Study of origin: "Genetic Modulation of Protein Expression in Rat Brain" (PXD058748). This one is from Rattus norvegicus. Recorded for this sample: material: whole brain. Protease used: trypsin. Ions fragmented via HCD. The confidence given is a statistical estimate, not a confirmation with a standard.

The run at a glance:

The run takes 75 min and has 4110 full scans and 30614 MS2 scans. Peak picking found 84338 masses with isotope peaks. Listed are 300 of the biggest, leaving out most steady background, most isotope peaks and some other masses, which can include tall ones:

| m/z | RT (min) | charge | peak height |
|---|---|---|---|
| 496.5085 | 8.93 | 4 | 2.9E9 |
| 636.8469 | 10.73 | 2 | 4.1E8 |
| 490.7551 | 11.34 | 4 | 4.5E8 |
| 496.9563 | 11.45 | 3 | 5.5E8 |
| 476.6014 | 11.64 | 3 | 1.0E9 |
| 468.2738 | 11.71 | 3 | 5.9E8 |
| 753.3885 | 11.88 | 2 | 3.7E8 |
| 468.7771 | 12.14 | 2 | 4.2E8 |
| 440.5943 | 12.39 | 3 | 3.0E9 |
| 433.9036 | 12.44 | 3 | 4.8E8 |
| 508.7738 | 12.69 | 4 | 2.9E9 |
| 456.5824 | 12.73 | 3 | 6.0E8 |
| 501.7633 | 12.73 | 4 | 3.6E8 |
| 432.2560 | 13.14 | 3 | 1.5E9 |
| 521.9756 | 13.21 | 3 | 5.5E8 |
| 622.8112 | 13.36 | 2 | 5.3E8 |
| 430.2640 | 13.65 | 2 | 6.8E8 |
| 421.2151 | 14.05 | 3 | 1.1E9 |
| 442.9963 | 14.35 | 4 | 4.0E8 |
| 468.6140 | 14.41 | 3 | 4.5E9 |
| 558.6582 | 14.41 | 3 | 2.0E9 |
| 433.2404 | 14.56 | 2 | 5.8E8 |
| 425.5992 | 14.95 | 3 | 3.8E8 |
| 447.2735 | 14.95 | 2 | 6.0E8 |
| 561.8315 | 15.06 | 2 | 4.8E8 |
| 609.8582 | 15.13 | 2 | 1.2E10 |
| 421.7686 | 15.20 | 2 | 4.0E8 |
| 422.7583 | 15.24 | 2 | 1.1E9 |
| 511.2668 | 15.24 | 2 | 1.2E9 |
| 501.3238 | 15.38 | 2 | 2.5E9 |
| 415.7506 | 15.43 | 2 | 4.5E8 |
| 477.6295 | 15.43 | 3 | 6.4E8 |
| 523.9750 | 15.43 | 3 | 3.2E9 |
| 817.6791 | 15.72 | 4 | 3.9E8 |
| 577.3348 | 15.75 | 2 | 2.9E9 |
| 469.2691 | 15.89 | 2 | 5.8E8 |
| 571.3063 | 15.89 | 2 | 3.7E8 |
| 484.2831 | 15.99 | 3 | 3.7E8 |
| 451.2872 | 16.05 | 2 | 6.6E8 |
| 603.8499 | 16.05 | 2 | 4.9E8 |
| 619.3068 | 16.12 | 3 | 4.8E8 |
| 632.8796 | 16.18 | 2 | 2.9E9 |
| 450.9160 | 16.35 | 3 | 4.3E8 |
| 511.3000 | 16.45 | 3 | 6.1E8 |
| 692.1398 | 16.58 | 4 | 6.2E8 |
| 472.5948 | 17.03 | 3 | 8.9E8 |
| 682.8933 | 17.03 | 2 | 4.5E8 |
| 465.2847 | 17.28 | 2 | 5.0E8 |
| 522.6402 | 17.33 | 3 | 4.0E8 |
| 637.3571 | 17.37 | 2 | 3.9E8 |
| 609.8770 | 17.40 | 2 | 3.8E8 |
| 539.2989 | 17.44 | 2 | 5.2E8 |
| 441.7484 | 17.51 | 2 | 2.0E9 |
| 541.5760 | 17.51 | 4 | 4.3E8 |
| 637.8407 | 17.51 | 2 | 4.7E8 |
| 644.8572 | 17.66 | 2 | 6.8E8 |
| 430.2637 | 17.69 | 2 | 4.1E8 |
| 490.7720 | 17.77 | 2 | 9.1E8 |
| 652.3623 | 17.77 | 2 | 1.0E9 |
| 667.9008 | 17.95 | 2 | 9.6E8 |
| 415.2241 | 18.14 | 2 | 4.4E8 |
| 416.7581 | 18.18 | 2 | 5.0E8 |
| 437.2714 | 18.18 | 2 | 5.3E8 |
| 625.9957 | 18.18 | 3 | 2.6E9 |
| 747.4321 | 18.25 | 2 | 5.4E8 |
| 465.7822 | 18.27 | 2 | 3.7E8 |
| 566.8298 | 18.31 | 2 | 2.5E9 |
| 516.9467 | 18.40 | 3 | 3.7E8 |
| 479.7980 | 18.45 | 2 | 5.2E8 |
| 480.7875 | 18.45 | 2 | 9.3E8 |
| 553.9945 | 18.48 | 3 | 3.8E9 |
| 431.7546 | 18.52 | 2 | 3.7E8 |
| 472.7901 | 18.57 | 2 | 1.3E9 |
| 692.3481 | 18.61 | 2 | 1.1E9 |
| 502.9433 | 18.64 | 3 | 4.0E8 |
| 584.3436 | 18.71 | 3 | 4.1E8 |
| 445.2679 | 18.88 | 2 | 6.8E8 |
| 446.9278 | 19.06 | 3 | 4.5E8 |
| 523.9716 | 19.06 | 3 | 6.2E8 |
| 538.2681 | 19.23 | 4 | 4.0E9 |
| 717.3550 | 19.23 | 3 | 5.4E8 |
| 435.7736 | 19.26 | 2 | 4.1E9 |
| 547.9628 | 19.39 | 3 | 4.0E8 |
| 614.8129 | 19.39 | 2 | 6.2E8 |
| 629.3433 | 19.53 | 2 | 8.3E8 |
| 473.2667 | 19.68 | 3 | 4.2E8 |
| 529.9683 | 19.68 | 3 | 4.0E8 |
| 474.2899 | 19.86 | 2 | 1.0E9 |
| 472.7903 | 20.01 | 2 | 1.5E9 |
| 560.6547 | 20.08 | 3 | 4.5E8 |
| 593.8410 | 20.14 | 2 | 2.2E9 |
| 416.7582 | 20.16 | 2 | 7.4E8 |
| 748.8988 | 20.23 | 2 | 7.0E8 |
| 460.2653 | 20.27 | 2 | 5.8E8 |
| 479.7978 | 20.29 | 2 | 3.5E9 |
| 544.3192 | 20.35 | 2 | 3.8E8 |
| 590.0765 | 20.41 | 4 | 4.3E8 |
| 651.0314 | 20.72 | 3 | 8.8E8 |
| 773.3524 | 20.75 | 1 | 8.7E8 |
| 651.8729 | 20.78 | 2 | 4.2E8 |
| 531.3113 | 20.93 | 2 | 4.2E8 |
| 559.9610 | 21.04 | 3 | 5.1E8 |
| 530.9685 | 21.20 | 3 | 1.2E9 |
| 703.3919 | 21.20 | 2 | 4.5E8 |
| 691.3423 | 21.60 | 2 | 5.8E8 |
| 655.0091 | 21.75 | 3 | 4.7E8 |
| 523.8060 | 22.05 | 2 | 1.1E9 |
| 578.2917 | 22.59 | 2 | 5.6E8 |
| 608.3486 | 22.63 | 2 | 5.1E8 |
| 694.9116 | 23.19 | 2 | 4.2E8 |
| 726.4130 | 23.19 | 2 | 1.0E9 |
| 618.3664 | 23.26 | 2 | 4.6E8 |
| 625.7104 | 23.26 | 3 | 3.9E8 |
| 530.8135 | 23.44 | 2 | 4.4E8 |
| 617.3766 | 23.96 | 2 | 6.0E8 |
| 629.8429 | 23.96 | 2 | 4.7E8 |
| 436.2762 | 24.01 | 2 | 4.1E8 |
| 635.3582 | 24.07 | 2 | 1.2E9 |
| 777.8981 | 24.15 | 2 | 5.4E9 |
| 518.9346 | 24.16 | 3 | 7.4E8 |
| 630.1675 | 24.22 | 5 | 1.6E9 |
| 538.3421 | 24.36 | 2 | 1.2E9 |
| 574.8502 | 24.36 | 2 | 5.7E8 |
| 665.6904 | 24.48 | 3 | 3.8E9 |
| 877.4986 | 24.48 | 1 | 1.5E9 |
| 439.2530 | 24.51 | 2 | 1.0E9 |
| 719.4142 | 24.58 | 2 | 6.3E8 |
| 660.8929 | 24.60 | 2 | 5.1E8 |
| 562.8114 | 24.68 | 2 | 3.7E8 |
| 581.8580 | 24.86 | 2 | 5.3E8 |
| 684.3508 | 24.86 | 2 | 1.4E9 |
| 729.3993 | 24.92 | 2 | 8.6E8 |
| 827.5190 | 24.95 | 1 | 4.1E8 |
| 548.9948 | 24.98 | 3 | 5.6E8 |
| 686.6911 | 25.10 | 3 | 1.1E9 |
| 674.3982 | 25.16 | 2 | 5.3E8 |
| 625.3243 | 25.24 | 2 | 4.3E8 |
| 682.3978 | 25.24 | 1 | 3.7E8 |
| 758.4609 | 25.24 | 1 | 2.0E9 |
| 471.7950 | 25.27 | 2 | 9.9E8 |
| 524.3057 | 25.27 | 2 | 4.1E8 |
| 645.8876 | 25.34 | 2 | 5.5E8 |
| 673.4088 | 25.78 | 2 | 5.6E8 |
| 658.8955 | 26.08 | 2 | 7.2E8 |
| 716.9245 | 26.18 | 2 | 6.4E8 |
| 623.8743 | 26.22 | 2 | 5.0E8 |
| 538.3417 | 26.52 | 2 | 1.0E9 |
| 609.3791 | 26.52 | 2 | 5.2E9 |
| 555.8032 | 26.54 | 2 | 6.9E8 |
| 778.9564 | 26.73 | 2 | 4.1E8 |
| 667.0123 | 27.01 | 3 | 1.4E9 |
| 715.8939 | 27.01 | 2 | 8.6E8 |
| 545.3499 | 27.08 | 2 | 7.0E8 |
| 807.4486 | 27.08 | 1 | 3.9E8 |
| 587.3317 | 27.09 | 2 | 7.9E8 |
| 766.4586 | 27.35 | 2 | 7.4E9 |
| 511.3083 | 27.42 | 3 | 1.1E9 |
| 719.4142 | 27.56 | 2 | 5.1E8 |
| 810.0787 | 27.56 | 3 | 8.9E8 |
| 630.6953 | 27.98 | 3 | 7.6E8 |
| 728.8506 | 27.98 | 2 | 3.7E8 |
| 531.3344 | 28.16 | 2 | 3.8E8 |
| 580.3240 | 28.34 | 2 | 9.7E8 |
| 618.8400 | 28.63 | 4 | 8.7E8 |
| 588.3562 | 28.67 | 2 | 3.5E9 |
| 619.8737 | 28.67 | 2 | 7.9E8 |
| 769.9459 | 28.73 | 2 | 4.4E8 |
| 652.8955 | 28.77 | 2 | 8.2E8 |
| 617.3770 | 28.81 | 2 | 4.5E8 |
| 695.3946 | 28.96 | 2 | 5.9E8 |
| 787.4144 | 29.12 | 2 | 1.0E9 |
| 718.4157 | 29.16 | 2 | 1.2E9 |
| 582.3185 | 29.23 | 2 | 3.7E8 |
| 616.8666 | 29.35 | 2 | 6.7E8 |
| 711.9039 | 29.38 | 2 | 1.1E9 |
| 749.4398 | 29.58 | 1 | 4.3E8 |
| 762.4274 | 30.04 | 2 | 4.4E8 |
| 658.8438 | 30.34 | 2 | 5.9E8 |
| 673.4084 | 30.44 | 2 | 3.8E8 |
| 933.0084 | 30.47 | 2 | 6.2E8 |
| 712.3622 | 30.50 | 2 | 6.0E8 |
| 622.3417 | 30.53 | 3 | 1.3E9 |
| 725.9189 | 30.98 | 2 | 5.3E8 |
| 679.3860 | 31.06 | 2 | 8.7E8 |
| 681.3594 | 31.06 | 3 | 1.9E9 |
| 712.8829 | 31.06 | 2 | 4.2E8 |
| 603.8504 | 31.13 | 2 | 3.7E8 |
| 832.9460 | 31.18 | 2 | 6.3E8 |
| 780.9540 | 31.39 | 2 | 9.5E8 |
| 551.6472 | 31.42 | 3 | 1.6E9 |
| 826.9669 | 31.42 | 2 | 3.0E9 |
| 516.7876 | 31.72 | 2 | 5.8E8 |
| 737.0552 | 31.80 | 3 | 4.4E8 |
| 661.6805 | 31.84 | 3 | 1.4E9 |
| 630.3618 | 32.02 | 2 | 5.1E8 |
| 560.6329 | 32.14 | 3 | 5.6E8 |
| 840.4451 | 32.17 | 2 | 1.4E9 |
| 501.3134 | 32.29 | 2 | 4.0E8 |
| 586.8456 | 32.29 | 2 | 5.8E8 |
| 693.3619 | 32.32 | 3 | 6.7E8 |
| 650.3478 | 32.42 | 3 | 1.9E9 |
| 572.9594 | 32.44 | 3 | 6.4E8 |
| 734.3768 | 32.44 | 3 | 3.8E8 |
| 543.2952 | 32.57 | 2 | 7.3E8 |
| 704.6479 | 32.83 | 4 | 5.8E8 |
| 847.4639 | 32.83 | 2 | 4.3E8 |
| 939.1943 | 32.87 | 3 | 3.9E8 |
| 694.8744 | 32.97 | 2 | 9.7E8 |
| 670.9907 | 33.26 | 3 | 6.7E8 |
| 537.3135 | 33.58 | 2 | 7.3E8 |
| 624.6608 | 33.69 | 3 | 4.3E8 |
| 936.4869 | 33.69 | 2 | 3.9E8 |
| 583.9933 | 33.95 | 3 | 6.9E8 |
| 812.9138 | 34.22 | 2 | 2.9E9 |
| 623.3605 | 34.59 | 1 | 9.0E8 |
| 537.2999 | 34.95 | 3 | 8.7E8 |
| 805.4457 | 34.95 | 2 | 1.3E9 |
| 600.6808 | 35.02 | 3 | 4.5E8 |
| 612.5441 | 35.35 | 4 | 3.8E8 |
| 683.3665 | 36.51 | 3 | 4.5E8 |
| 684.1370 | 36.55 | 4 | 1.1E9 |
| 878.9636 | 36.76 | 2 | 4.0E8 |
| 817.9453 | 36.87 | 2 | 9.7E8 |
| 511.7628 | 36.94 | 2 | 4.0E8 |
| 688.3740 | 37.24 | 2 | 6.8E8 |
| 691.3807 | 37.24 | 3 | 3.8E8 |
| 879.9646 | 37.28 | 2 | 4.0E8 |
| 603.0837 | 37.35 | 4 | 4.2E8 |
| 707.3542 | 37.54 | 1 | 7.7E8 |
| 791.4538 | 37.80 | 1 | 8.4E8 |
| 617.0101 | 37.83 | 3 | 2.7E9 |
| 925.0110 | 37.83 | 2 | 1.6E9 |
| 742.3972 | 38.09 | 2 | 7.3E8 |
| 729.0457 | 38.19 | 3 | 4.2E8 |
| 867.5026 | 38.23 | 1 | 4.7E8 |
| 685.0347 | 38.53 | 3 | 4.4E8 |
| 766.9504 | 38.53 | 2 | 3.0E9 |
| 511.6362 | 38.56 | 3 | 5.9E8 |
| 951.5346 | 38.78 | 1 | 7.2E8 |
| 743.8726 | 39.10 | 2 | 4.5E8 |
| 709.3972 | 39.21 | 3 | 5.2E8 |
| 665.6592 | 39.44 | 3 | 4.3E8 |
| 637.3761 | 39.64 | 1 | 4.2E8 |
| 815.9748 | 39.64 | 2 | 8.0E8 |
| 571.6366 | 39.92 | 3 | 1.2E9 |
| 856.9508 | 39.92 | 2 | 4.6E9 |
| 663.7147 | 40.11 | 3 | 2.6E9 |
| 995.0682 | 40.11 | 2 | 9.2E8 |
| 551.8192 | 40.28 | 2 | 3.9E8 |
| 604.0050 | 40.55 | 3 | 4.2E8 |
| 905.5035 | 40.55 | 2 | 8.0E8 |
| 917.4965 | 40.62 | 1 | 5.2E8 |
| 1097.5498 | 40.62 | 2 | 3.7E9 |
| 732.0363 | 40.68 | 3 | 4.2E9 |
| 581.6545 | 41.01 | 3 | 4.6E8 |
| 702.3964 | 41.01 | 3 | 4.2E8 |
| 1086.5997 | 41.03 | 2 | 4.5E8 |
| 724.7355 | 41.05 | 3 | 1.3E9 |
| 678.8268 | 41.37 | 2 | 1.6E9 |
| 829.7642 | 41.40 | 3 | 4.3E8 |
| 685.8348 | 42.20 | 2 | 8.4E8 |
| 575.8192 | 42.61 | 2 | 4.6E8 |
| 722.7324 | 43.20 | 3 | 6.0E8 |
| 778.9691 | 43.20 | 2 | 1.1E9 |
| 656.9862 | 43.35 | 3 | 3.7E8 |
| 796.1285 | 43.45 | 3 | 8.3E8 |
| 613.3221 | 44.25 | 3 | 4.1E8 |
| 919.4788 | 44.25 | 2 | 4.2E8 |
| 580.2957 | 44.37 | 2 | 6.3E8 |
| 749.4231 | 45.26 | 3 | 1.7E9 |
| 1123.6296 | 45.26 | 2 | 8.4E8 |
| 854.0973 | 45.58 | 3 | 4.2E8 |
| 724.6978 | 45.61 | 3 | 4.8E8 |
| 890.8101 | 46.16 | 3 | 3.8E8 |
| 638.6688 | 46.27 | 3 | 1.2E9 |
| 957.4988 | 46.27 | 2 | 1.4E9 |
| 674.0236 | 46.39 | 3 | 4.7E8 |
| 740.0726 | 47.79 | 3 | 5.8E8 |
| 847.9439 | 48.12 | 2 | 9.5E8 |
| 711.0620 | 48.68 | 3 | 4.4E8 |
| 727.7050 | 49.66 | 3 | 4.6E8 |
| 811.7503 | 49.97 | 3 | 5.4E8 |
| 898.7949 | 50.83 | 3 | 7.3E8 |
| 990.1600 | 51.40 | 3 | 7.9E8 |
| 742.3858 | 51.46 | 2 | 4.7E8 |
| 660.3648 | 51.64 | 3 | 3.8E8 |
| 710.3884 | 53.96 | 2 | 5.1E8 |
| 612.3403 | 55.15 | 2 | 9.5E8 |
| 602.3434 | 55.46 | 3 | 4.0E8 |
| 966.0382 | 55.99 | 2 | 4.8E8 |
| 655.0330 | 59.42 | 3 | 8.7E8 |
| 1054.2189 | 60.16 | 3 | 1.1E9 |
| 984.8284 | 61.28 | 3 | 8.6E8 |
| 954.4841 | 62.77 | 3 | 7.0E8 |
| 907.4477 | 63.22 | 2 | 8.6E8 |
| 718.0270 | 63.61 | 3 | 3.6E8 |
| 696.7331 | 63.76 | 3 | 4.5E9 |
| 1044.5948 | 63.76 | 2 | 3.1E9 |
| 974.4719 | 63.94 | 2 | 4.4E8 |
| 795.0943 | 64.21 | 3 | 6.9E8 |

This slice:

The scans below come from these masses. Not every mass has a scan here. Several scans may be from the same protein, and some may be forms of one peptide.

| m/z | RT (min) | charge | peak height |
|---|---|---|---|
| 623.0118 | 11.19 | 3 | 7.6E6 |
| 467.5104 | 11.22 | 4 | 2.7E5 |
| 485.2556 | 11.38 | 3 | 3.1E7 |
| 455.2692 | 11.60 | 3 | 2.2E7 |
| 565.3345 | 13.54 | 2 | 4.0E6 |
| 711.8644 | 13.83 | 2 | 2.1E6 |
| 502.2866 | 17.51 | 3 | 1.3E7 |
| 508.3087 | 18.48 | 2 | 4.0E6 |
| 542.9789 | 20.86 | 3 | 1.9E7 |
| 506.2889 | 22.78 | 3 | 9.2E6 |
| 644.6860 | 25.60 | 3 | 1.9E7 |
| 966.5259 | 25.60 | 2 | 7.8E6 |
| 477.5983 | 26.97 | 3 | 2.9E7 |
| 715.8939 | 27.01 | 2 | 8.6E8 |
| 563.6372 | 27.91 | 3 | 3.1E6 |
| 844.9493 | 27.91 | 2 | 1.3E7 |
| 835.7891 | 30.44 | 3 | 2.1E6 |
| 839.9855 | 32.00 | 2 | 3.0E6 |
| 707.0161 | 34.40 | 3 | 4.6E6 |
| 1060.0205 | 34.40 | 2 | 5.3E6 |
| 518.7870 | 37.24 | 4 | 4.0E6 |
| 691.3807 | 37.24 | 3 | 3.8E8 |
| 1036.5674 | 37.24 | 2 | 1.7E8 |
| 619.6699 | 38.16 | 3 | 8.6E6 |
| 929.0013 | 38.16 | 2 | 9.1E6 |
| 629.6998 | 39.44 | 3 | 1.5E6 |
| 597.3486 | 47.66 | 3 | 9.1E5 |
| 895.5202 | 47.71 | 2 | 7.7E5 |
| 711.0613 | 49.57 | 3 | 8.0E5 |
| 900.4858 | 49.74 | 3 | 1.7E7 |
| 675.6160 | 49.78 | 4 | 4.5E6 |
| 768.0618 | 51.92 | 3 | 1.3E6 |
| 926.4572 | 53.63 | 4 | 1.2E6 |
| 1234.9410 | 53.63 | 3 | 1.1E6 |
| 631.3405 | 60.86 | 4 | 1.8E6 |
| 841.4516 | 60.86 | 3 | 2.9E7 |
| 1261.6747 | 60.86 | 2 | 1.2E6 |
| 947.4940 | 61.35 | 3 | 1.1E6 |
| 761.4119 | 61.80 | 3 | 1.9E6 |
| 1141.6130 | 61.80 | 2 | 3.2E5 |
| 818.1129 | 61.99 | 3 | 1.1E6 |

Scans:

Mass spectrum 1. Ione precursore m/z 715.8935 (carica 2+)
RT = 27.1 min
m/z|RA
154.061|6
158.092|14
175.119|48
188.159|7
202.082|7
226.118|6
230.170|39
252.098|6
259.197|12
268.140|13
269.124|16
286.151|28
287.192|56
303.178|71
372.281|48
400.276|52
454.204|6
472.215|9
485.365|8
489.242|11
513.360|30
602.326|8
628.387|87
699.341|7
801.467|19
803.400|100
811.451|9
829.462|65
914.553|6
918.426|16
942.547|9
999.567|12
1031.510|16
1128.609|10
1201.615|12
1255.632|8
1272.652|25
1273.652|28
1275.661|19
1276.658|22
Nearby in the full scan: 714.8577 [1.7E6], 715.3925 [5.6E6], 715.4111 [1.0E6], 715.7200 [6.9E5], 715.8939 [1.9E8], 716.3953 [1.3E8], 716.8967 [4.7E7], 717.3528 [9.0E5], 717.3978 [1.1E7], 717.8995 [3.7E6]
Candidate: (+229.16)-GIIDSNIGEQR 99%
Fragment ions: y1-NH3 (158.092), y1 (175.119), internal-SN (202.082), whole tag (230.170), a1 (259.197), y2-NH3 (286.151), b1 (287.192), y2 (303.178), a2 (372.281), b2 (400.276), y4-NH3 (472.215), a3 (485.365), y4 (489.242), b3 (513.360), y5 (602.326), b4 (628.387), y6-NH3 (699.341), a6 (801.467), y7 (803.400), b6-H2O (811.451), b6 (829.462), a7 (914.553), y8 (918.426), b7 (942.547), b8 (999.567), y9 (1031.510), b9 (1128.609)

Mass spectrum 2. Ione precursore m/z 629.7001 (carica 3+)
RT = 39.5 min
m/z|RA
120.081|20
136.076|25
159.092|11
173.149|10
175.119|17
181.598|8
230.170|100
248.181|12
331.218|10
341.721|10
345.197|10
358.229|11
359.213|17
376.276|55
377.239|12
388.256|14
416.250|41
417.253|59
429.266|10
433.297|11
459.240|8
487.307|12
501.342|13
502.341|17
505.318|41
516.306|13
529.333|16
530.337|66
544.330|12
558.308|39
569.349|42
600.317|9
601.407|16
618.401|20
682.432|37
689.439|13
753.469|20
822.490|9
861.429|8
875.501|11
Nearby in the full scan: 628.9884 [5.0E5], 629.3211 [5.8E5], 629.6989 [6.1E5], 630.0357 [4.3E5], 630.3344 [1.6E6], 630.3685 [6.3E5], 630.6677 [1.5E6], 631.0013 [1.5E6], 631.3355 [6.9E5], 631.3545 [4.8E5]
Candidate: (+229.16)-EPILASTAGEAIEK(+229.16) 99%
Fragment ions: whole tag (230.170), a1 (331.218), b1 (359.213), y1 (376.276), y2-H2O (487.307), y2 (505.318), b3 (569.349), y3 (618.401), b4 (682.432), y4 (689.439), b5 (753.469), b6-H2O (822.490), y6 (875.501)

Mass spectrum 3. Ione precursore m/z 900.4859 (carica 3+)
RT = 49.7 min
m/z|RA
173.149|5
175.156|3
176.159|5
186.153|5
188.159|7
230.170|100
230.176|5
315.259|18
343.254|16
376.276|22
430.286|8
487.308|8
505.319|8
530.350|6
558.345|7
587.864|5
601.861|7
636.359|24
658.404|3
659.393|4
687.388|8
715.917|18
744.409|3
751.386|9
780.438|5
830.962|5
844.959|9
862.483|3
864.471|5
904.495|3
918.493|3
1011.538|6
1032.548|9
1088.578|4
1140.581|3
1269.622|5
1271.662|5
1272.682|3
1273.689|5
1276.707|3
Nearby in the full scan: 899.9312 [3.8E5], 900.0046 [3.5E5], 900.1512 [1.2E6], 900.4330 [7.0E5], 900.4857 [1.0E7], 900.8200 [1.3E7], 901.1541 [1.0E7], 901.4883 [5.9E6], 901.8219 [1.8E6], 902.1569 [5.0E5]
Candidate: (+229.16)-ISGAEGTK(+229.16)LDEEFLDMEK(+229.16) 99%
Fragment ions: whole tag (230.170), a1 (315.259), b1 (343.254), y1 (376.276), b2 (430.286), b3 (487.308), y2 (505.319), a4 (530.350), b4 (558.345), b8++ (601.861), y3 (636.359), b9++ (658.404), a5 (659.393), b5 (687.388), b10++ (715.917), b6 (744.409), y4 (751.386), b11++ (780.438), b12++ (844.959), y5 (864.471), b13++ (918.493), y6 (1011.538), b15++ (1032.548), y7 (1140.581), y8 (1269.622)

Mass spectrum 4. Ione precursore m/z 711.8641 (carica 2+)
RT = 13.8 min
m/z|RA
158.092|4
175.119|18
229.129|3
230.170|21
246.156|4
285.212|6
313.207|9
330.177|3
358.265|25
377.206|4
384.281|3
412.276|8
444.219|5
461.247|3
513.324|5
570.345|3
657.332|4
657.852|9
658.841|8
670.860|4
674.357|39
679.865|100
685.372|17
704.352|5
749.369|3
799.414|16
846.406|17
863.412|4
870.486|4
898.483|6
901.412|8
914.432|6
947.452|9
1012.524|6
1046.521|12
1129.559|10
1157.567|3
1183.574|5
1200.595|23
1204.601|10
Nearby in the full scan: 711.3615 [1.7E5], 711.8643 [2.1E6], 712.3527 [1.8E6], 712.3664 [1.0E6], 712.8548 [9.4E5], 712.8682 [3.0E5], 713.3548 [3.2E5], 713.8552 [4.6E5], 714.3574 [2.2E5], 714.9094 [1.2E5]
Candidate: (+229.16)-M(+15.99)VTGDNVNTAR 99%
Fragment ions: y1-NH3 (158.092), y1 (175.119), y2-NH3 (229.129), whole tag (230.170), y2 (246.156), y3-NH3 (330.177), b1 (377.206), b2-CH4SO (412.276), y4-NH3 (444.219), y4 (461.247), b3-CH4SO (513.324), b4-CH4SO (570.345), y6-NH3 (657.332), y6 (674.357), precursor-CH4SO++ (679.865), b5-CH4SO (685.372), b5 (749.369), b6-CH4SO (799.414), y8 (846.406), b6 (863.412), b7-CH4SO (898.483), y9 (947.452), b8-CH4SO (1012.524), y10 (1046.521)

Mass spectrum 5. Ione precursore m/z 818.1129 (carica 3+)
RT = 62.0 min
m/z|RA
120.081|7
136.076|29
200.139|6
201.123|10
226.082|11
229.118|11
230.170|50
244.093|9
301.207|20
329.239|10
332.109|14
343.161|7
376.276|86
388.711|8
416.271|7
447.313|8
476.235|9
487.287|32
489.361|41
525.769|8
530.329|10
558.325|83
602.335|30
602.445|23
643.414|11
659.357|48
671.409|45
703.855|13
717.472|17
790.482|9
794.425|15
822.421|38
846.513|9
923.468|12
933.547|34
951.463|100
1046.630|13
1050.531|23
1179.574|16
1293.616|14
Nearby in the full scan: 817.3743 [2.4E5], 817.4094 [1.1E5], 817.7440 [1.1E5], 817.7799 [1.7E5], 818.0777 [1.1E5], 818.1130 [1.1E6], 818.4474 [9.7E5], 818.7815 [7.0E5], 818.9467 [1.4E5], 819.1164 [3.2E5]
Candidate: (+229.16)-VSADGYEVENLISEDLIK(+229.16) 99%
Fragment ions: imm Y (136.076), internal-IS (201.123), internal-EN-H2O (226.082), internal-EV (229.118), whole tag (230.170), internal-EN (244.093), b1 (329.239), internal-SED (332.109), internal-VEN (343.161), y1 (376.276), b2 (416.271), y2 (489.361), b4 (602.335), y3 (602.445), b5 (659.357), y4 (717.472), a6 (794.425), b6 (822.421), y5 (846.513), a7 (923.468), y6 (933.547), b7 (951.463), y7 (1046.630), b8 (1050.531), b9 (1179.574), b10 (1293.616)

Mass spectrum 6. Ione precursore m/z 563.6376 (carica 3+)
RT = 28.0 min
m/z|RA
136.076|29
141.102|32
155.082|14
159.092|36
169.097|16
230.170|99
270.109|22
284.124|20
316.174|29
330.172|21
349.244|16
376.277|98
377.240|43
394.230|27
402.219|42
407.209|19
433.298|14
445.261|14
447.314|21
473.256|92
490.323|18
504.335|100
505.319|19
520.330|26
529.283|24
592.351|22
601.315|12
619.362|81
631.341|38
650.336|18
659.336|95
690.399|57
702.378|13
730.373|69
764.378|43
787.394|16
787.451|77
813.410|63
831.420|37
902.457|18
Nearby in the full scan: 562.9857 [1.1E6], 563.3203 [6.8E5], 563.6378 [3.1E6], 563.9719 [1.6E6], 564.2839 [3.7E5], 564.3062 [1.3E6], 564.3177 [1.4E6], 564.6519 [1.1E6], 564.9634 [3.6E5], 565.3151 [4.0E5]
Candidate: (+229.16)-GDAWATAPADGAK(+229.16) 99%
Fragment ions: internal-AP-CO (141.102), imm W (159.092), internal-AP (169.097), whole tag (230.170), internal-PAD (284.124), y1 (376.277), y6++ (394.230), b2 (402.219), a3 (445.261), y2 (447.314), b3 (473.256), y3 (504.335), y4 (619.362), a4 (631.341), b4 (659.336), y5 (690.399), a5 (702.378), b5 (730.373), y6 (787.451), b6-H2O (813.410), b6 (831.420), b7 (902.457)

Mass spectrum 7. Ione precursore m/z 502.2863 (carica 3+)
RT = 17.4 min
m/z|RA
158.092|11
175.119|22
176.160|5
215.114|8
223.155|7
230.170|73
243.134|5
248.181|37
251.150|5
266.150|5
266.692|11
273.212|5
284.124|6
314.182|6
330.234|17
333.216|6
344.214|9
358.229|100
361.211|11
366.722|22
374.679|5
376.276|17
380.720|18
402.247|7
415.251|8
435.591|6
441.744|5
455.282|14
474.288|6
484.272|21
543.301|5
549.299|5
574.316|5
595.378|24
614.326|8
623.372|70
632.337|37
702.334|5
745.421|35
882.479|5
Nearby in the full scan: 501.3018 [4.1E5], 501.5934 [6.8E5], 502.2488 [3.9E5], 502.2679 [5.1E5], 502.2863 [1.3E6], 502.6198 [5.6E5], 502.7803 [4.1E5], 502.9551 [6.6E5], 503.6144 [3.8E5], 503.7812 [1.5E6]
Candidate: (+229.16)-QPPAHLETAVGR 99%
Fragment ions: y1-NH3 (158.092), y1 (175.119), y2-NH3 (215.114), internal-HL-CO (223.155), whole tag (230.170), internal-LE (243.134), internal-HL (251.150), internal-PPA (266.150), y3-NH3 (314.182), a1 (330.234), b1 (358.229), b5++ (380.720), y4 (402.247), y8++ (441.744), b2 (455.282), b8-H2O++ (543.301), y11++ (574.316), a4 (595.378), y6-H2O (614.326), b4 (623.372), y6 (632.337), y7 (745.421), y8 (882.479)

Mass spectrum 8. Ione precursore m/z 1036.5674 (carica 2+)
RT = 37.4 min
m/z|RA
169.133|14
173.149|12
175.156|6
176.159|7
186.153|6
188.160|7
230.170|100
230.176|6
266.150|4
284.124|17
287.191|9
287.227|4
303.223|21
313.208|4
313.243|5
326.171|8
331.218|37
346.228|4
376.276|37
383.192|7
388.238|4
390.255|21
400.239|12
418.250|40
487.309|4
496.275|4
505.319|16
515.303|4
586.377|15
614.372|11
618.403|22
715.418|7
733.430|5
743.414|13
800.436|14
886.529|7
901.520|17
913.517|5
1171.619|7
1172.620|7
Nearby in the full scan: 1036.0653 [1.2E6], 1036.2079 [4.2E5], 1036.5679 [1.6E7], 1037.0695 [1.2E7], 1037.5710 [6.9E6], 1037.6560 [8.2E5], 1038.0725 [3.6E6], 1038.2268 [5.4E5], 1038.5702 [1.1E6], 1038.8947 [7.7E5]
Candidate: (+229.16)-TSPVEGLSGNPADLEK(+229.16) 99%
Fragment ions: whole tag (230.170), internal-PAD (284.124), a1 (303.223), internal-PVE (326.171), b1 (331.218), y1 (376.276), internal-PVEG (383.192), a2 (390.255), b2-H2O (400.239), b2 (418.250), a3 (487.309), internal-PVEGL (496.275), y2 (505.319), b3 (515.303), a4 (586.377), b4 (614.372), y3 (618.403), y4-H2O (715.418), y4 (733.430), b5 (743.414), b6 (800.436), y6 (901.520), b7 (913.517), b10 (1171.619), b10 iso1 (1172.620)

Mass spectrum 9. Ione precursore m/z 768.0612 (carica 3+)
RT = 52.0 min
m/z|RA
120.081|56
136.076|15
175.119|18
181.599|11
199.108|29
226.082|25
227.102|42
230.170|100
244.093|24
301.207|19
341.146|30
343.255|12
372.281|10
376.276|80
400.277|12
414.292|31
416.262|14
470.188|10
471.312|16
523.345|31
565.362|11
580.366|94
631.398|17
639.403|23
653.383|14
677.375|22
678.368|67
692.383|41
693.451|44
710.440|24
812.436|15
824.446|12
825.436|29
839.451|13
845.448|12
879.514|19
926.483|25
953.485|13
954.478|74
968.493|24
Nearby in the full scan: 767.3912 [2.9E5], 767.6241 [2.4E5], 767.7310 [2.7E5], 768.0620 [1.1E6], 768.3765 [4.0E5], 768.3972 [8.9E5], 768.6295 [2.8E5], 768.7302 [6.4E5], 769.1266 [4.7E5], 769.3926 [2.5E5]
Candidate: (+229.16)-GLYDFEPENEGELGFK(+229.16) 99%
Fragment ions: imm F (120.081), imm Y (136.076), internal-EP-CO (199.108), internal-EN-H2O (226.082), internal-EP (227.102), whole tag (230.170), internal-EN (244.093), internal-PEN (341.146), a2 (372.281), y1 (376.276), b2 (400.277), internal-EPEN (470.188), y2 (523.345), y3 (580.366), b4 (678.368), y4 (693.451), b5 (825.436), y6 (879.514), a6 (926.483), b6 (954.478)

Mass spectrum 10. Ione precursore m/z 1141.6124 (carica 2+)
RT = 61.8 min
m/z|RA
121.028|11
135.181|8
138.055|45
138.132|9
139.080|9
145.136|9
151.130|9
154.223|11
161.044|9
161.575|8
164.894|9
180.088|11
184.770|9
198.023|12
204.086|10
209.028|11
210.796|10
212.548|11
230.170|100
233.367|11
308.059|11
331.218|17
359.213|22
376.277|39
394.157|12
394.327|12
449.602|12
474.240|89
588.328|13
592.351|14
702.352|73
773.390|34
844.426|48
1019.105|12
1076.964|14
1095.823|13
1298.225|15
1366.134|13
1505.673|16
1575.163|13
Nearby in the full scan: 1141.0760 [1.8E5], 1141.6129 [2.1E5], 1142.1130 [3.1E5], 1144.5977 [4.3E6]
Candidate: (+229.16)-EDIDAAIETYNLLSEK(+229.16) 90%
Fragment ions: whole tag (230.170), a1 (331.218), b1 (359.213), y1 (376.277), b2 (474.240), y3 (592.351), b4 (702.352), b5 (773.390), b6 (844.426)

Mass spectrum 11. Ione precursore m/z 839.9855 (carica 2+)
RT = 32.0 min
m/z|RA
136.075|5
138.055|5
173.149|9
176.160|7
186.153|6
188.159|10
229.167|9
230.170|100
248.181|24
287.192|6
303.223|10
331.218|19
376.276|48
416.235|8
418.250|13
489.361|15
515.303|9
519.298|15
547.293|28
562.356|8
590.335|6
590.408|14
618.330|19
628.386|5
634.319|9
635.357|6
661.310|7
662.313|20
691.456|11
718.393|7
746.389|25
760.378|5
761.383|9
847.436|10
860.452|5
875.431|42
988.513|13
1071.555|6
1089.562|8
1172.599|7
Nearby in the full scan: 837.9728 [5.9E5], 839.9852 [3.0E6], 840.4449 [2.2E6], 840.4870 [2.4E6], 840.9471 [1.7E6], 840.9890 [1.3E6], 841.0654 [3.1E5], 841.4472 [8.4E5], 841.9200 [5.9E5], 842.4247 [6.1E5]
Candidate: (+229.16)-TSEAQELTTIK(+229.16) 99%
Fragment ions: whole tag (230.170), a1 (303.223), b1 (331.218), y1 (376.276), b2 (418.250), y2 (489.361), a3 (519.298), b3 (547.293), a4 (590.335), y3 (590.408), b4 (618.330), y4 (691.456), a5 (718.393), b5 (746.389), a6 (847.436), b6 (875.431), b7 (988.513), b8-H2O (1071.555), b8 (1089.562), b9-H2O (1172.599)

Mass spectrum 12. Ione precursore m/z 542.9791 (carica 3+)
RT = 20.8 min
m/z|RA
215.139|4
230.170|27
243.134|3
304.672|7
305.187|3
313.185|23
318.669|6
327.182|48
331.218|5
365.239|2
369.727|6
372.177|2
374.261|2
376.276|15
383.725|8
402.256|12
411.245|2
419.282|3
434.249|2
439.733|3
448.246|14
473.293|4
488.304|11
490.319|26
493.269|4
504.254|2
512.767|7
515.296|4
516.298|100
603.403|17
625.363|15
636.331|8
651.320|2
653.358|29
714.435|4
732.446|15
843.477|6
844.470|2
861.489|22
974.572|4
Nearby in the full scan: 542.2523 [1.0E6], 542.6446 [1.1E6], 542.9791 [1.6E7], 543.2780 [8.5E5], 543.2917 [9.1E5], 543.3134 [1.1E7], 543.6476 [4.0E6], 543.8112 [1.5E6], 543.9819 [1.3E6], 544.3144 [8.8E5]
Candidate: (+229.16)-TANHLEELNK(+229.16) 99%
Fragment ions: internal-LE-CO (215.139), whole tag (230.170), internal-LE (243.134), b4-NH3++ (318.669), b4++ (327.182), b1 (331.218), internal-LEE (372.177), a2 (374.261), y1 (376.276), b5++ (383.725), b2 (402.256), b6-NH3++ (439.733), b6++ (448.246), y2-NH3 (473.293), a3 (488.304), y2 (490.319), b7-NH3++ (504.254), b7++ (512.767), b3 (516.298), y3 (603.403), a4 (625.363), b4-NH3 (636.331), b4 (653.358), y4-H2O (714.435), y4 (732.446), y5-H2O (843.477), y5-NH3 (844.470), y5 (861.489), y6 (974.572)

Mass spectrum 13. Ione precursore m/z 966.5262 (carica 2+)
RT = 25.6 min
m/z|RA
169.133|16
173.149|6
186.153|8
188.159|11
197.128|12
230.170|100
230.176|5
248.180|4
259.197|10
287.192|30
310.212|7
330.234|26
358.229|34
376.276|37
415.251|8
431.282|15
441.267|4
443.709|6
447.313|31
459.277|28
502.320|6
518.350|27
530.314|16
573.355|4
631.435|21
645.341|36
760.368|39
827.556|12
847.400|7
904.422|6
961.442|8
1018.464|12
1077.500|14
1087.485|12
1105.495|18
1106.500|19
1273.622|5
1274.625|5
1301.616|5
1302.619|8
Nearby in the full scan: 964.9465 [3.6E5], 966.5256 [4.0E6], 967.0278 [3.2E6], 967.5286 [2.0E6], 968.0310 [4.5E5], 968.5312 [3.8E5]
Candidate: (+229.16)-GATADDSGGGSPVLAAK(+229.16) 99%
Fragment ions: internal-PV-CO (169.133), internal-PV (197.128), whole tag (230.170), a1 (259.197), b1 (287.192), internal-PVL (310.212), a2 (330.234), b2 (358.229), y1 (376.276), a3 (431.282), b3-H2O (441.267), y2 (447.313), b3 (459.277), a4 (502.320), y3 (518.350), b4 (530.314), y4 (631.435), b5 (645.341), b6 (760.368), y6 (827.556), b7 (847.400), b8 (904.422), b9 (961.442), b10 (1018.464), a11 (1077.500), b11-H2O (1087.485), b11 (1105.495), b11 iso1 (1106.500), a13 (1273.622), a13 iso1 (1274.625), b13 (1301.616)

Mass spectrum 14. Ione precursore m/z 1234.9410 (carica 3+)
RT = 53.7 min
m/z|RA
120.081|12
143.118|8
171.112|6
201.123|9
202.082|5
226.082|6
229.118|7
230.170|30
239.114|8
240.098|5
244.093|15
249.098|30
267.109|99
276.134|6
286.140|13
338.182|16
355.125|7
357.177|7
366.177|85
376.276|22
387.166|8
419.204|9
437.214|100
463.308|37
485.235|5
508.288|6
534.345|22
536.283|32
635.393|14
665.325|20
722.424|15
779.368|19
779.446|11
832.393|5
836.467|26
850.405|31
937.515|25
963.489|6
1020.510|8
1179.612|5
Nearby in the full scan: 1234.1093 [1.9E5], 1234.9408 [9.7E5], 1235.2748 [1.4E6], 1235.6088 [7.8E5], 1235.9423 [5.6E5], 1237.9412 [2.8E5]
Candidate: (+42.01)-SHVAVENALGLDQQFAGLDLNSSDNQTGGSTASK(+229.16) 99%
Fragment ions: imm F (120.081), internal-VA-CO (143.118), internal-VA (171.112), internal-VE-CO (201.123), internal-NS (202.082), internal-EN-H2O (226.082), internal-VE (229.118), whole tag (230.170), a2 (239.114), internal-EN (244.093), b2-H2O (249.098), b2 (267.109), internal-QF (276.134), internal-GLD (286.140), a3 (338.182), internal-LDQ (357.177), b3 (366.177), y1 (376.276), b4-H2O (419.204), b4 (437.214), y2 (463.308), internal-LDQQ (485.235), a5 (508.288), y3 (534.345), b5 (536.283), y4 (635.393), b6 (665.325), y5 (722.424), b7 (779.368), y6 (779.446), b8-H2O (832.393), y7 (836.467), b8 (850.405), y8 (937.515), b9 (963.489), b10 (1020.510), y10 (1179.612)

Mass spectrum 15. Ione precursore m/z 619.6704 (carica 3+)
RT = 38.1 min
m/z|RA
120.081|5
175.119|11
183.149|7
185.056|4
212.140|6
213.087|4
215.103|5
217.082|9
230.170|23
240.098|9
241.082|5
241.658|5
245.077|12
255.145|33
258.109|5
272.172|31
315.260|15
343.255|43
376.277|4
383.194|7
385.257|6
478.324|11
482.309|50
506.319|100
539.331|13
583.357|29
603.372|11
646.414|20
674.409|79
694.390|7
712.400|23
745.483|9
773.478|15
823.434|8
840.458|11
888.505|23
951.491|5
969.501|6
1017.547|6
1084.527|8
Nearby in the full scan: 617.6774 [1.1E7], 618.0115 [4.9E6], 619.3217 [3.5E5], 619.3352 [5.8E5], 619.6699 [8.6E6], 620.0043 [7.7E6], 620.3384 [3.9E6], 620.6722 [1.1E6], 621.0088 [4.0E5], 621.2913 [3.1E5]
Candidate: (+229.16)-LYPAVDEQETPLPR 99%
Fragment ions: y1 (175.119), internal-VD (215.103), internal-DE-CO (217.082), whole tag (230.170), internal-EQ-H2O (240.098), y4++ (241.658), internal-DE (245.077), y2-NH3 (255.145), internal-EQ (258.109), y2 (272.172), a1 (315.260), b1 (343.255), internal-PAVD (383.194), y3 (385.257), a2 (478.324), y4 (482.309), b2 (506.319), y5 (583.357), b3 (603.372), a4 (646.414), b4 (674.409), y6-H2O (694.390), y6 (712.400), a5 (745.483), b5 (773.478), y7-NH3 (823.434), y7 (840.458), b6 (888.505), y8-H2O (951.491), y8 (969.501), b7 (1017.547), y9 (1084.527)

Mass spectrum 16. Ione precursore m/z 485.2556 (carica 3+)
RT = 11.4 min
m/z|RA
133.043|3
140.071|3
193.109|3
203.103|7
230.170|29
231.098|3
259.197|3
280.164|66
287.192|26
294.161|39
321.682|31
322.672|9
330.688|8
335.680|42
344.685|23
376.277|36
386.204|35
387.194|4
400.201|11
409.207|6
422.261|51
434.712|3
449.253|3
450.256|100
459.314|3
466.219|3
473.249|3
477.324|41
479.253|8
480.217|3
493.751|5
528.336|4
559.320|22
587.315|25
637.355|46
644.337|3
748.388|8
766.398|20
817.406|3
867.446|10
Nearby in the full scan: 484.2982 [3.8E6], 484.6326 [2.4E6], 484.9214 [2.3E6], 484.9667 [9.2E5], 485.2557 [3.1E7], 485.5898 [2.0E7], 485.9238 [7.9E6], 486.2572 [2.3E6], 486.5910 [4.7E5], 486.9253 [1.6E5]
Candidate: (+229.16)-GYHTEC(+57.02)TK(+229.16) 99%
Fragment ions: imm C(cam) (133.043), internal-TE-CO (203.103), whole tag (230.170), internal-TE (231.098), a1 (259.197), b1 (287.192), b3++ (294.161), b4-H2O++ (335.680), b4++ (344.685), y1 (376.277), b5-H2O++ (400.201), b5++ (409.207), a2 (422.261), b2 (450.256), y2-H2O (459.314), y2 (477.324), precursor-H2O+++ (479.253), b6-H2O++ (480.217), y6-H2O++ (493.751), a3 (559.320), b3 (587.315), y3 (637.355), y4-H2O (748.388), y4 (766.398), b5 (817.406), y5 (867.446)

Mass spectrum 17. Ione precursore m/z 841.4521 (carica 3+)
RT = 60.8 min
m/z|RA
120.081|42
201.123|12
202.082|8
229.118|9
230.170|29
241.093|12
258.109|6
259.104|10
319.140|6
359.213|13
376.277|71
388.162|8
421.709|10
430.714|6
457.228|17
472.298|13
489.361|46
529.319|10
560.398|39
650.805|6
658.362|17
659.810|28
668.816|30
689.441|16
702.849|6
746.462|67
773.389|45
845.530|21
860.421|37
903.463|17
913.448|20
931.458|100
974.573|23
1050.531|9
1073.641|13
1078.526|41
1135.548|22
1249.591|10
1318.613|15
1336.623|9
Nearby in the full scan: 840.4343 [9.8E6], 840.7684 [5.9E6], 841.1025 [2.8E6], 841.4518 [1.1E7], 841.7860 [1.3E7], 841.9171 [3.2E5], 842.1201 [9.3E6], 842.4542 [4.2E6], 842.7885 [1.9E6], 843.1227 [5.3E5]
Candidate: (+229.16)-ELGEDSAFGNSLVEVGEALK(+229.16) 99%
Fragment ions: imm F (120.081), internal-SL (201.123), internal-NS (202.082), internal-VE (229.118), whole tag (230.170), internal-GNS-H2O (241.093), internal-GEA (258.109), internal-GNS (259.104), internal-FGN (319.140), b1 (359.213), y1 (376.277), b2 (472.298), y2 (489.361), b3 (529.319), y3 (560.398), b4 (658.362), y4 (689.441), y5 (746.462), b5 (773.389), y6 (845.530), b6 (860.421), a7 (903.463), b7-H2O (913.448), b7 (931.458), y7 (974.573), a8 (1050.531), y8 (1073.641), b8 (1078.526), b9 (1135.548), b10 (1249.591), b11-H2O (1318.613), b11 (1336.623)

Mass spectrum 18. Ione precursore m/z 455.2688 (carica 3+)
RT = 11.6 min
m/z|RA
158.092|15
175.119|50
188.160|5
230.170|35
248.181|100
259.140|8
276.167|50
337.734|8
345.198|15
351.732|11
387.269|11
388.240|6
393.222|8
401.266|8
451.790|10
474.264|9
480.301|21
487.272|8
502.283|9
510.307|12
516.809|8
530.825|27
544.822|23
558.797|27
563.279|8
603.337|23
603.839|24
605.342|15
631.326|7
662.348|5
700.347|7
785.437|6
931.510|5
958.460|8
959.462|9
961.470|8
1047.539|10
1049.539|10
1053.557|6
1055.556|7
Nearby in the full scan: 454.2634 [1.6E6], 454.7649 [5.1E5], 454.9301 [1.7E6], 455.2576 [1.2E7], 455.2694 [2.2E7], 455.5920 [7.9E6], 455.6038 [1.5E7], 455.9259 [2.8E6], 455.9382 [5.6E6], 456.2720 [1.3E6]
Candidate: (+229.16)-DK(+229.16)VTGETR 99%
Fragment ions: y1-NH3 (158.092), y1 (175.119), whole tag (230.170), y2-NH3 (259.140), y2 (276.167), b1 (345.198), b2++ (351.732), b3++ (401.266), b4++ (451.790), b5++ (480.301), y7++ (510.307), b6++ (544.822), y5 (563.279), y6 (662.348)

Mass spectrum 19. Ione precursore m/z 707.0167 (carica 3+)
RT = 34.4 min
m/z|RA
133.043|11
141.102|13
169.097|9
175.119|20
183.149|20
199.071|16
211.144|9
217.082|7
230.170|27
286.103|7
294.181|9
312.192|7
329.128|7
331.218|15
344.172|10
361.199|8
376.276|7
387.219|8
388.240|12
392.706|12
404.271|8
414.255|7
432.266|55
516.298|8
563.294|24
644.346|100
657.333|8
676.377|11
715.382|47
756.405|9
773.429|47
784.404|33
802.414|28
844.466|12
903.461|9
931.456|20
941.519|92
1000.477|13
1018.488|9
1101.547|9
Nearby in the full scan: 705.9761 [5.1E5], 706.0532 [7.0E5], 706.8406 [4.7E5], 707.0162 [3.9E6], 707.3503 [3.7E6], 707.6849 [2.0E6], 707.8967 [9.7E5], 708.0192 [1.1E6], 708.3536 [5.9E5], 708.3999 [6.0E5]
Candidate: (+229.16)-TTPDASESC(+57.02)PAPLTTWR 99%
Fragment ions: imm C(cam) (133.043), internal-PA-CO (141.102), internal-PA (169.097), y1 (175.119), internal-PL-CO (183.149), internal-SE-H2O (199.071), internal-PL (211.144), internal-SE (217.082), whole tag (230.170), internal-PLT-H2O (294.181), internal-PLT (312.192), internal-C(+57.02)PA (329.128), b1 (331.218), y2-NH3 (344.172), y2 (361.199), y6++ (387.219), a2 (404.271), b2-H2O (414.255), b2 (432.266), y4 (563.294), b4 (644.346), y5 (676.377), b5 (715.382), y6-NH3 (756.405), y6 (773.429), b6-H2O (784.404), b6 (802.414), y7 (844.466), a7 (903.461), b7 (931.456), y8 (941.519), b8-H2O (1000.477), b8 (1018.488), y9 (1101.547)

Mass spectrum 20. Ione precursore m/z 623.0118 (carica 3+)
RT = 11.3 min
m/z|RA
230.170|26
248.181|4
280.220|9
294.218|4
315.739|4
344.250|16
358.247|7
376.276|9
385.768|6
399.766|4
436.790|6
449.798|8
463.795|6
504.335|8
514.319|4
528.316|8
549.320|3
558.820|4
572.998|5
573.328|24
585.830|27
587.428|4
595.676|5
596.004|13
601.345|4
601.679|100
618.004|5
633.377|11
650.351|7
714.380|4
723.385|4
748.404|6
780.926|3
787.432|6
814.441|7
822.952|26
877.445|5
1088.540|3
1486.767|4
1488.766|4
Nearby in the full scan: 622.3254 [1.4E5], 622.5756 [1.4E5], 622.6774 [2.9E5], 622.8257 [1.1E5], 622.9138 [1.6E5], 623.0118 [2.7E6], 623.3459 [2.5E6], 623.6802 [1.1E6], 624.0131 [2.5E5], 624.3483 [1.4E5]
Candidate: (+229.16)-K(+229.16)QM(+15.99)QEDEQK(+229.16) 90%
Fragment ions: whole tag (230.170), b1++ (294.218), b2++ (358.247), y1 (376.276), y2 (504.335), b1 (587.428), precursor-CH4SO+++ (601.679), y3 (633.377), y4 (748.404), y5 (877.445), y7-CH4SO (1088.540)

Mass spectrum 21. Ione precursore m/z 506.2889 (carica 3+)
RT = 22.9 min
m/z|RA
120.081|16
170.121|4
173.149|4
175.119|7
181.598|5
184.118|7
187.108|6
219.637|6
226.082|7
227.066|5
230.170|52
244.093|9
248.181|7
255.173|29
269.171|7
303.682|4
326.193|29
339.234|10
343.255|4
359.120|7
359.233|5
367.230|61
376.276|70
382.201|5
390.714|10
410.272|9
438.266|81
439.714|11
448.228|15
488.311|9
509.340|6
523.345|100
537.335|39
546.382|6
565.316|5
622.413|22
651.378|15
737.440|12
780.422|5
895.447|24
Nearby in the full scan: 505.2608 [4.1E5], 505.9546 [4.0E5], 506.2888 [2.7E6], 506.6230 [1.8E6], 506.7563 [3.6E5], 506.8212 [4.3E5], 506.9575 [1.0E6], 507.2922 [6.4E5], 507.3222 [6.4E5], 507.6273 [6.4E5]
Candidate: (+229.16)-HAVNEDVFK(+229.16) 99%
Fragment ions: imm F (120.081), b1++ (184.118), b2++ (219.637), internal-NE-H2O (226.082), whole tag (230.170), internal-NE (244.093), b3++ (269.171), b4++ (326.193), a1 (339.234), internal-NED (359.120), b1 (367.230), y1 (376.276), b5-NH3++ (382.201), b5++ (390.714), a2 (410.272), b2 (438.266), b6-NH3++ (439.714), b6++ (448.228), a3 (509.340), y2 (523.345), b3 (537.335), y3 (622.413), b4 (651.378), y4 (737.440), b5 (780.422), b6 (895.447)

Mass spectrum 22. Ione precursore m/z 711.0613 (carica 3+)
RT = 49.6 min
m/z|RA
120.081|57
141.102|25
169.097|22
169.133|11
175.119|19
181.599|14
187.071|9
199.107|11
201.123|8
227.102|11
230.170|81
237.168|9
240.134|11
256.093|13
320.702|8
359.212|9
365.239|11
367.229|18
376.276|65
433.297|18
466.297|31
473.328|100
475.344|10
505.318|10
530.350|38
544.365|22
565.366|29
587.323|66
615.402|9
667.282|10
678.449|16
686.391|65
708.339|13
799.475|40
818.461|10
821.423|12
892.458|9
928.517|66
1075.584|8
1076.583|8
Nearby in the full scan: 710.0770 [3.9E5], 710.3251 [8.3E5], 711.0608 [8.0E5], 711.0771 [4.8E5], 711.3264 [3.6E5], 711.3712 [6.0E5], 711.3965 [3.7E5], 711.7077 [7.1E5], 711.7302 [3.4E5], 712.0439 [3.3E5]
Candidate: (+229.16)-EIDVLEFGESAPAAPK(+229.16) 99%
Fragment ions: imm F (120.081), internal-AP-CO (141.102), internal-AP (169.097), internal-GE (187.071), whole tag (230.170), y2++ (237.168), internal-APA (240.134), b1 (359.212), y1 (376.276), y2 (473.328), y3 (544.365), b3 (587.323), y4 (615.402), b4 (686.391), b5 (799.475), b6 (928.517), b7 (1075.584), b7 iso1 (1076.583)

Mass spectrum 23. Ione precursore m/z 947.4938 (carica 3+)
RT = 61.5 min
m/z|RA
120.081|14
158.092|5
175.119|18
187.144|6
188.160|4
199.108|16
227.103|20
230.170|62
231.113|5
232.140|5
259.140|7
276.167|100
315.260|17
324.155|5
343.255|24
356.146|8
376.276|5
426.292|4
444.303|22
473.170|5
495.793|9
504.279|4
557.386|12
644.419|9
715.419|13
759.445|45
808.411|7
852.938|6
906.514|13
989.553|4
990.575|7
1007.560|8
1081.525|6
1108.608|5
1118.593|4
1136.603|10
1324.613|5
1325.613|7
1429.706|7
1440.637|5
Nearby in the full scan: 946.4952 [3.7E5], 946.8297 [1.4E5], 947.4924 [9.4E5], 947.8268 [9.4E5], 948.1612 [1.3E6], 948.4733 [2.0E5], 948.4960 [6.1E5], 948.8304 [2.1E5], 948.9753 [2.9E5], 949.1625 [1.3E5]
Candidate: (+229.16)-ITLSDFTEPEELMDK(+229.16)ELDTR 99%
Fragment ions: imm F (120.081), y1-NH3 (158.092), y1 (175.119), internal-EP-CO (199.108), internal-EP (227.103), whole tag (230.170), y2-NH3 (259.140), y2 (276.167), a1 (315.260), b1 (343.255), internal-EPE (356.146), b2-H2O (426.292), b2 (444.303), y6++ (495.793), y4 (504.279), b3 (557.386), b4 (644.419), internal-DK(+229.16)EL (715.419), b5 (759.445), y12++ (852.938), b6 (906.514), b7-H2O (989.553), y6 (990.575), b7 (1007.560), a8 (1108.608), b8-H2O (1118.593), b8 (1136.603)

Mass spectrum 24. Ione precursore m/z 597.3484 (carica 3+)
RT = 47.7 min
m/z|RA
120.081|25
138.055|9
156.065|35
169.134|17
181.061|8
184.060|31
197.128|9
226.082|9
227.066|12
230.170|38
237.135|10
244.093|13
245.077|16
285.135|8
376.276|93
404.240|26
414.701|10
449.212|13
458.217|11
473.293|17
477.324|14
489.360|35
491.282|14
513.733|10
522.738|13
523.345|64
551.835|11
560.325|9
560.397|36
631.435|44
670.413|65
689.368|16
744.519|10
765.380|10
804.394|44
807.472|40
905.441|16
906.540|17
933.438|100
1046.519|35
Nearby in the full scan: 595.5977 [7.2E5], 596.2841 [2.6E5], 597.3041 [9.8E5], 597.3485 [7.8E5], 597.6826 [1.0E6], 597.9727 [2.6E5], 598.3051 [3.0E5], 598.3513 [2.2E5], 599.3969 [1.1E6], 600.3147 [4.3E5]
Candidate: (+229.16)-GSVSEDELIAAIK(+229.16) 99%
Fragment ions: internal-ED-H2O (227.066), whole tag (230.170), internal-ED (245.077), y1 (376.276), b3 (473.293), y2 (489.360), b4 (560.325), y3 (560.397), y4 (631.435), b5 (689.368), y5 (744.519), b6 (804.394), a7 (905.441), b7 (933.438), b8 (1046.519)

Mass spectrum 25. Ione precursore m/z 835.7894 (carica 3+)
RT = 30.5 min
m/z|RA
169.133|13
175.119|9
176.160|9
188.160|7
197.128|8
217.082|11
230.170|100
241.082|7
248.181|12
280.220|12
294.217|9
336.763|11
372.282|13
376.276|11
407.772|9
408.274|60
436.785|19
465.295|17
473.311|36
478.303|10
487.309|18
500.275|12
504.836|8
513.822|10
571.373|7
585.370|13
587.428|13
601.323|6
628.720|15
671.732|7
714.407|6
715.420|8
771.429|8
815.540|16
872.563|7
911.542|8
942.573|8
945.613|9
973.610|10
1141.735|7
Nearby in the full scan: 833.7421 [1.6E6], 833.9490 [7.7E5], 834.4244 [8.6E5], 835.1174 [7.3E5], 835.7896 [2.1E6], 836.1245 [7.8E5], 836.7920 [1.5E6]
Candidate: (+229.16)-K(+229.16)LDGTPVIK(+229.16)EDEEEES 90%
Fragment ions: y2-H2O (217.082), whole tag (230.170), b1++ (294.217), b3++ (408.274), b4++ (436.785), b5-H2O++ (478.303), b5++ (487.309), b7++ (585.370), b1 (587.428), internal-IK(+229.16)ED (715.420), b3 (815.540), b4 (872.563), internal-PVIK(+229.16)ED (911.542), b11++ (942.573), a5 (945.613), b5 (973.610)

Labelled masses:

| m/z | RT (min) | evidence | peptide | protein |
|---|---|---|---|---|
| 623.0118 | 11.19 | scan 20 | (+229.16)-K(+229.16)QM(+15.99)QEDEQK(+229.16) | Palm |
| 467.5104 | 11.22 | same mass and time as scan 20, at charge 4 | (+229.16)-K(+229.16)QM(+15.99)QEDEQK(+229.16) | Palm |
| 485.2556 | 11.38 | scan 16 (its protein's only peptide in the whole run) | (+229.16)-GYHTEC(+57.02)TK(+229.16) | Rapgef2 (rests on one peptide) |
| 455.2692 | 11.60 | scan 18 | (+229.16)-DK(+229.16)VTGETR | Palm |
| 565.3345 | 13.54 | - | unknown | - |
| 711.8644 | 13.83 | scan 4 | (+229.16)-M(+15.99)VTGDNVNTAR | Atp2b4 |
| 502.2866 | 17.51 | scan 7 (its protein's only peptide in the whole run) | (+229.16)-QPPAHLETAVGR | Mrps31 (rests on one peptide) |
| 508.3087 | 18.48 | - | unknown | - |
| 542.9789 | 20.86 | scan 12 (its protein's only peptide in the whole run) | (+229.16)-TANHLEELNK(+229.16) | Bag1 (rests on one peptide) |
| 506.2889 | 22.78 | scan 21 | (+229.16)-HAVNEDVFK(+229.16) | Safb2 |
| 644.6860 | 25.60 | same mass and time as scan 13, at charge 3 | (+229.16)-GATADDSGGGSPVLAAK(+229.16) | Fmn2 |
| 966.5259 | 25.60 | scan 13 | (+229.16)-GATADDSGGGSPVLAAK(+229.16) | Fmn2 |
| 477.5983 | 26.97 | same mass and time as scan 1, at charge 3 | (+229.16)-GIIDSNIGEQR | Atp2b4 |
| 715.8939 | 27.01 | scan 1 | (+229.16)-GIIDSNIGEQR | Atp2b4 |
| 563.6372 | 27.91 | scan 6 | (+229.16)-GDAWATAPADGAK(+229.16) | Sorcs3 |
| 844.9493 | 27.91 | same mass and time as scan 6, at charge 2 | (+229.16)-GDAWATAPADGAK(+229.16) | Sorcs3 |
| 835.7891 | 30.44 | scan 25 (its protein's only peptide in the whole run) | (+229.16)-K(+229.16)LDGTPVIK(+229.16)EDEEEES | Dnal1 (rests on one peptide) |
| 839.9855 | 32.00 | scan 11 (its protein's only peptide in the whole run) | (+229.16)-TSEAQELTTIK(+229.16) | Wdr17 (rests on one peptide) |
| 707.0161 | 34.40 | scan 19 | (+229.16)-TTPDASESC(+57.02)PAPLTTWR | Camsap1 |
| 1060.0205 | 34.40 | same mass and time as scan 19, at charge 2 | (+229.16)-TTPDASESC(+57.02)PAPLTTWR | Camsap1 |
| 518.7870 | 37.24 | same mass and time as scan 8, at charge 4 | (+229.16)-TSPVEGLSGNPADLEK(+229.16) | Atp2b4 |
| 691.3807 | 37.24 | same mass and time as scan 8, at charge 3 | (+229.16)-TSPVEGLSGNPADLEK(+229.16) | Atp2b4 |
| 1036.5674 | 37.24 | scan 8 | (+229.16)-TSPVEGLSGNPADLEK(+229.16) | Atp2b4 |
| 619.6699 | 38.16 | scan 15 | (+229.16)-LYPAVDEQETPLPR | Ranbp9 |
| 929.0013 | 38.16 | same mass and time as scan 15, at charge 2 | (+229.16)-LYPAVDEQETPLPR | Ranbp9 |
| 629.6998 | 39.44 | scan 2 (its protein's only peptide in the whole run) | (+229.16)-EPILASTAGEAIEK(+229.16) | Brf1 (rests on one peptide) |
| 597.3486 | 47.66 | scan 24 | (+229.16)-GSVSEDELIAAIK(+229.16) | Rtn1 |
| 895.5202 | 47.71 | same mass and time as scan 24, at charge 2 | (+229.16)-GSVSEDELIAAIK(+229.16) | Rtn1 |
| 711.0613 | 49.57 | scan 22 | (+229.16)-EIDVLEFGESAPAAPK(+229.16) | Palm |
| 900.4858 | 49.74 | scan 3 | (+229.16)-ISGAEGTK(+229.16)LDEEFLDMEK(+229.16) | Sh3gl3 |
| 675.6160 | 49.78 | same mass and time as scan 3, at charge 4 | (+229.16)-ISGAEGTK(+229.16)LDEEFLDMEK(+229.16) | Sh3gl3 |
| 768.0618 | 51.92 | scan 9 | (+229.16)-GLYDFEPENEGELGFK(+229.16) | Sh3gl3 |
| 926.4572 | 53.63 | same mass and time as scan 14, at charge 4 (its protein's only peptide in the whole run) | (+42.01)-SHVAVENALGLDQQFAGLDLNSSDNQTGGSTASK(+229.16) | Ddx3x (rests on one peptide) |
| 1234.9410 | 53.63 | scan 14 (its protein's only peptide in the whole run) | (+42.01)-SHVAVENALGLDQQFAGLDLNSSDNQTGGSTASK(+229.16) | Ddx3x (rests on one peptide) |
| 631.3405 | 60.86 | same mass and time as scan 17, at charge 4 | (+229.16)-ELGEDSAFGNSLVEVGEALK(+229.16) | Sh3gl3 |
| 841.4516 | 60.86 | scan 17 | (+229.16)-ELGEDSAFGNSLVEVGEALK(+229.16) | Sh3gl3 |
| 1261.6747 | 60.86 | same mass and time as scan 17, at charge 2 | (+229.16)-ELGEDSAFGNSLVEVGEALK(+229.16) | Sh3gl3 |
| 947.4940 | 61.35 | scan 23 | (+229.16)-ITLSDFTEPEELMDK(+229.16)ELDTR | Sorcs3 |
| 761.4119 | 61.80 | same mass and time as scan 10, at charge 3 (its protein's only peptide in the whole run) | (+229.16)-EDIDAAIETYNLLSEK(+229.16) | Rrm1 (rests on one peptide) |
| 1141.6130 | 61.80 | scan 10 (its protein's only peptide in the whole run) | (+229.16)-EDIDAAIETYNLLSEK(+229.16) | Rrm1 (rests on one peptide) |
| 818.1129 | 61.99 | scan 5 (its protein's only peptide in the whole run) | (+229.16)-VSADGYEVENLISEDLIK(+229.16) | Ubox5 (rests on one peptide) |

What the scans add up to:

- Scans 1, 4 and 8: 3 peptides of Plasma membrane calcium-transporting ATPase 4 (Atp2b4, Q64542). These scans cover residues 60-75, 694-704 and 767-777 of its 1203 residues.
- Scans 3, 9 and 17: 3 peptides of Endophilin-A3 (Sh3gl3, O35180). These scans cover residues 21-38, 103-122 and 292-307 of its 347 residues.
- Scans 6 and 23: 2 peptides of VPS10 domain-containing receptor SorCS3 (Sorcs3, D4A2I9). These scans cover residues 140-152 and 1177-1196 of its 1219 residues.
- Scans 18, 20 and 22: 3 peptides of Paralemmin-1 (Palm, Q920Q0). These scans cover residues 72-80, 94-109 and 178-185 of its 383 residues.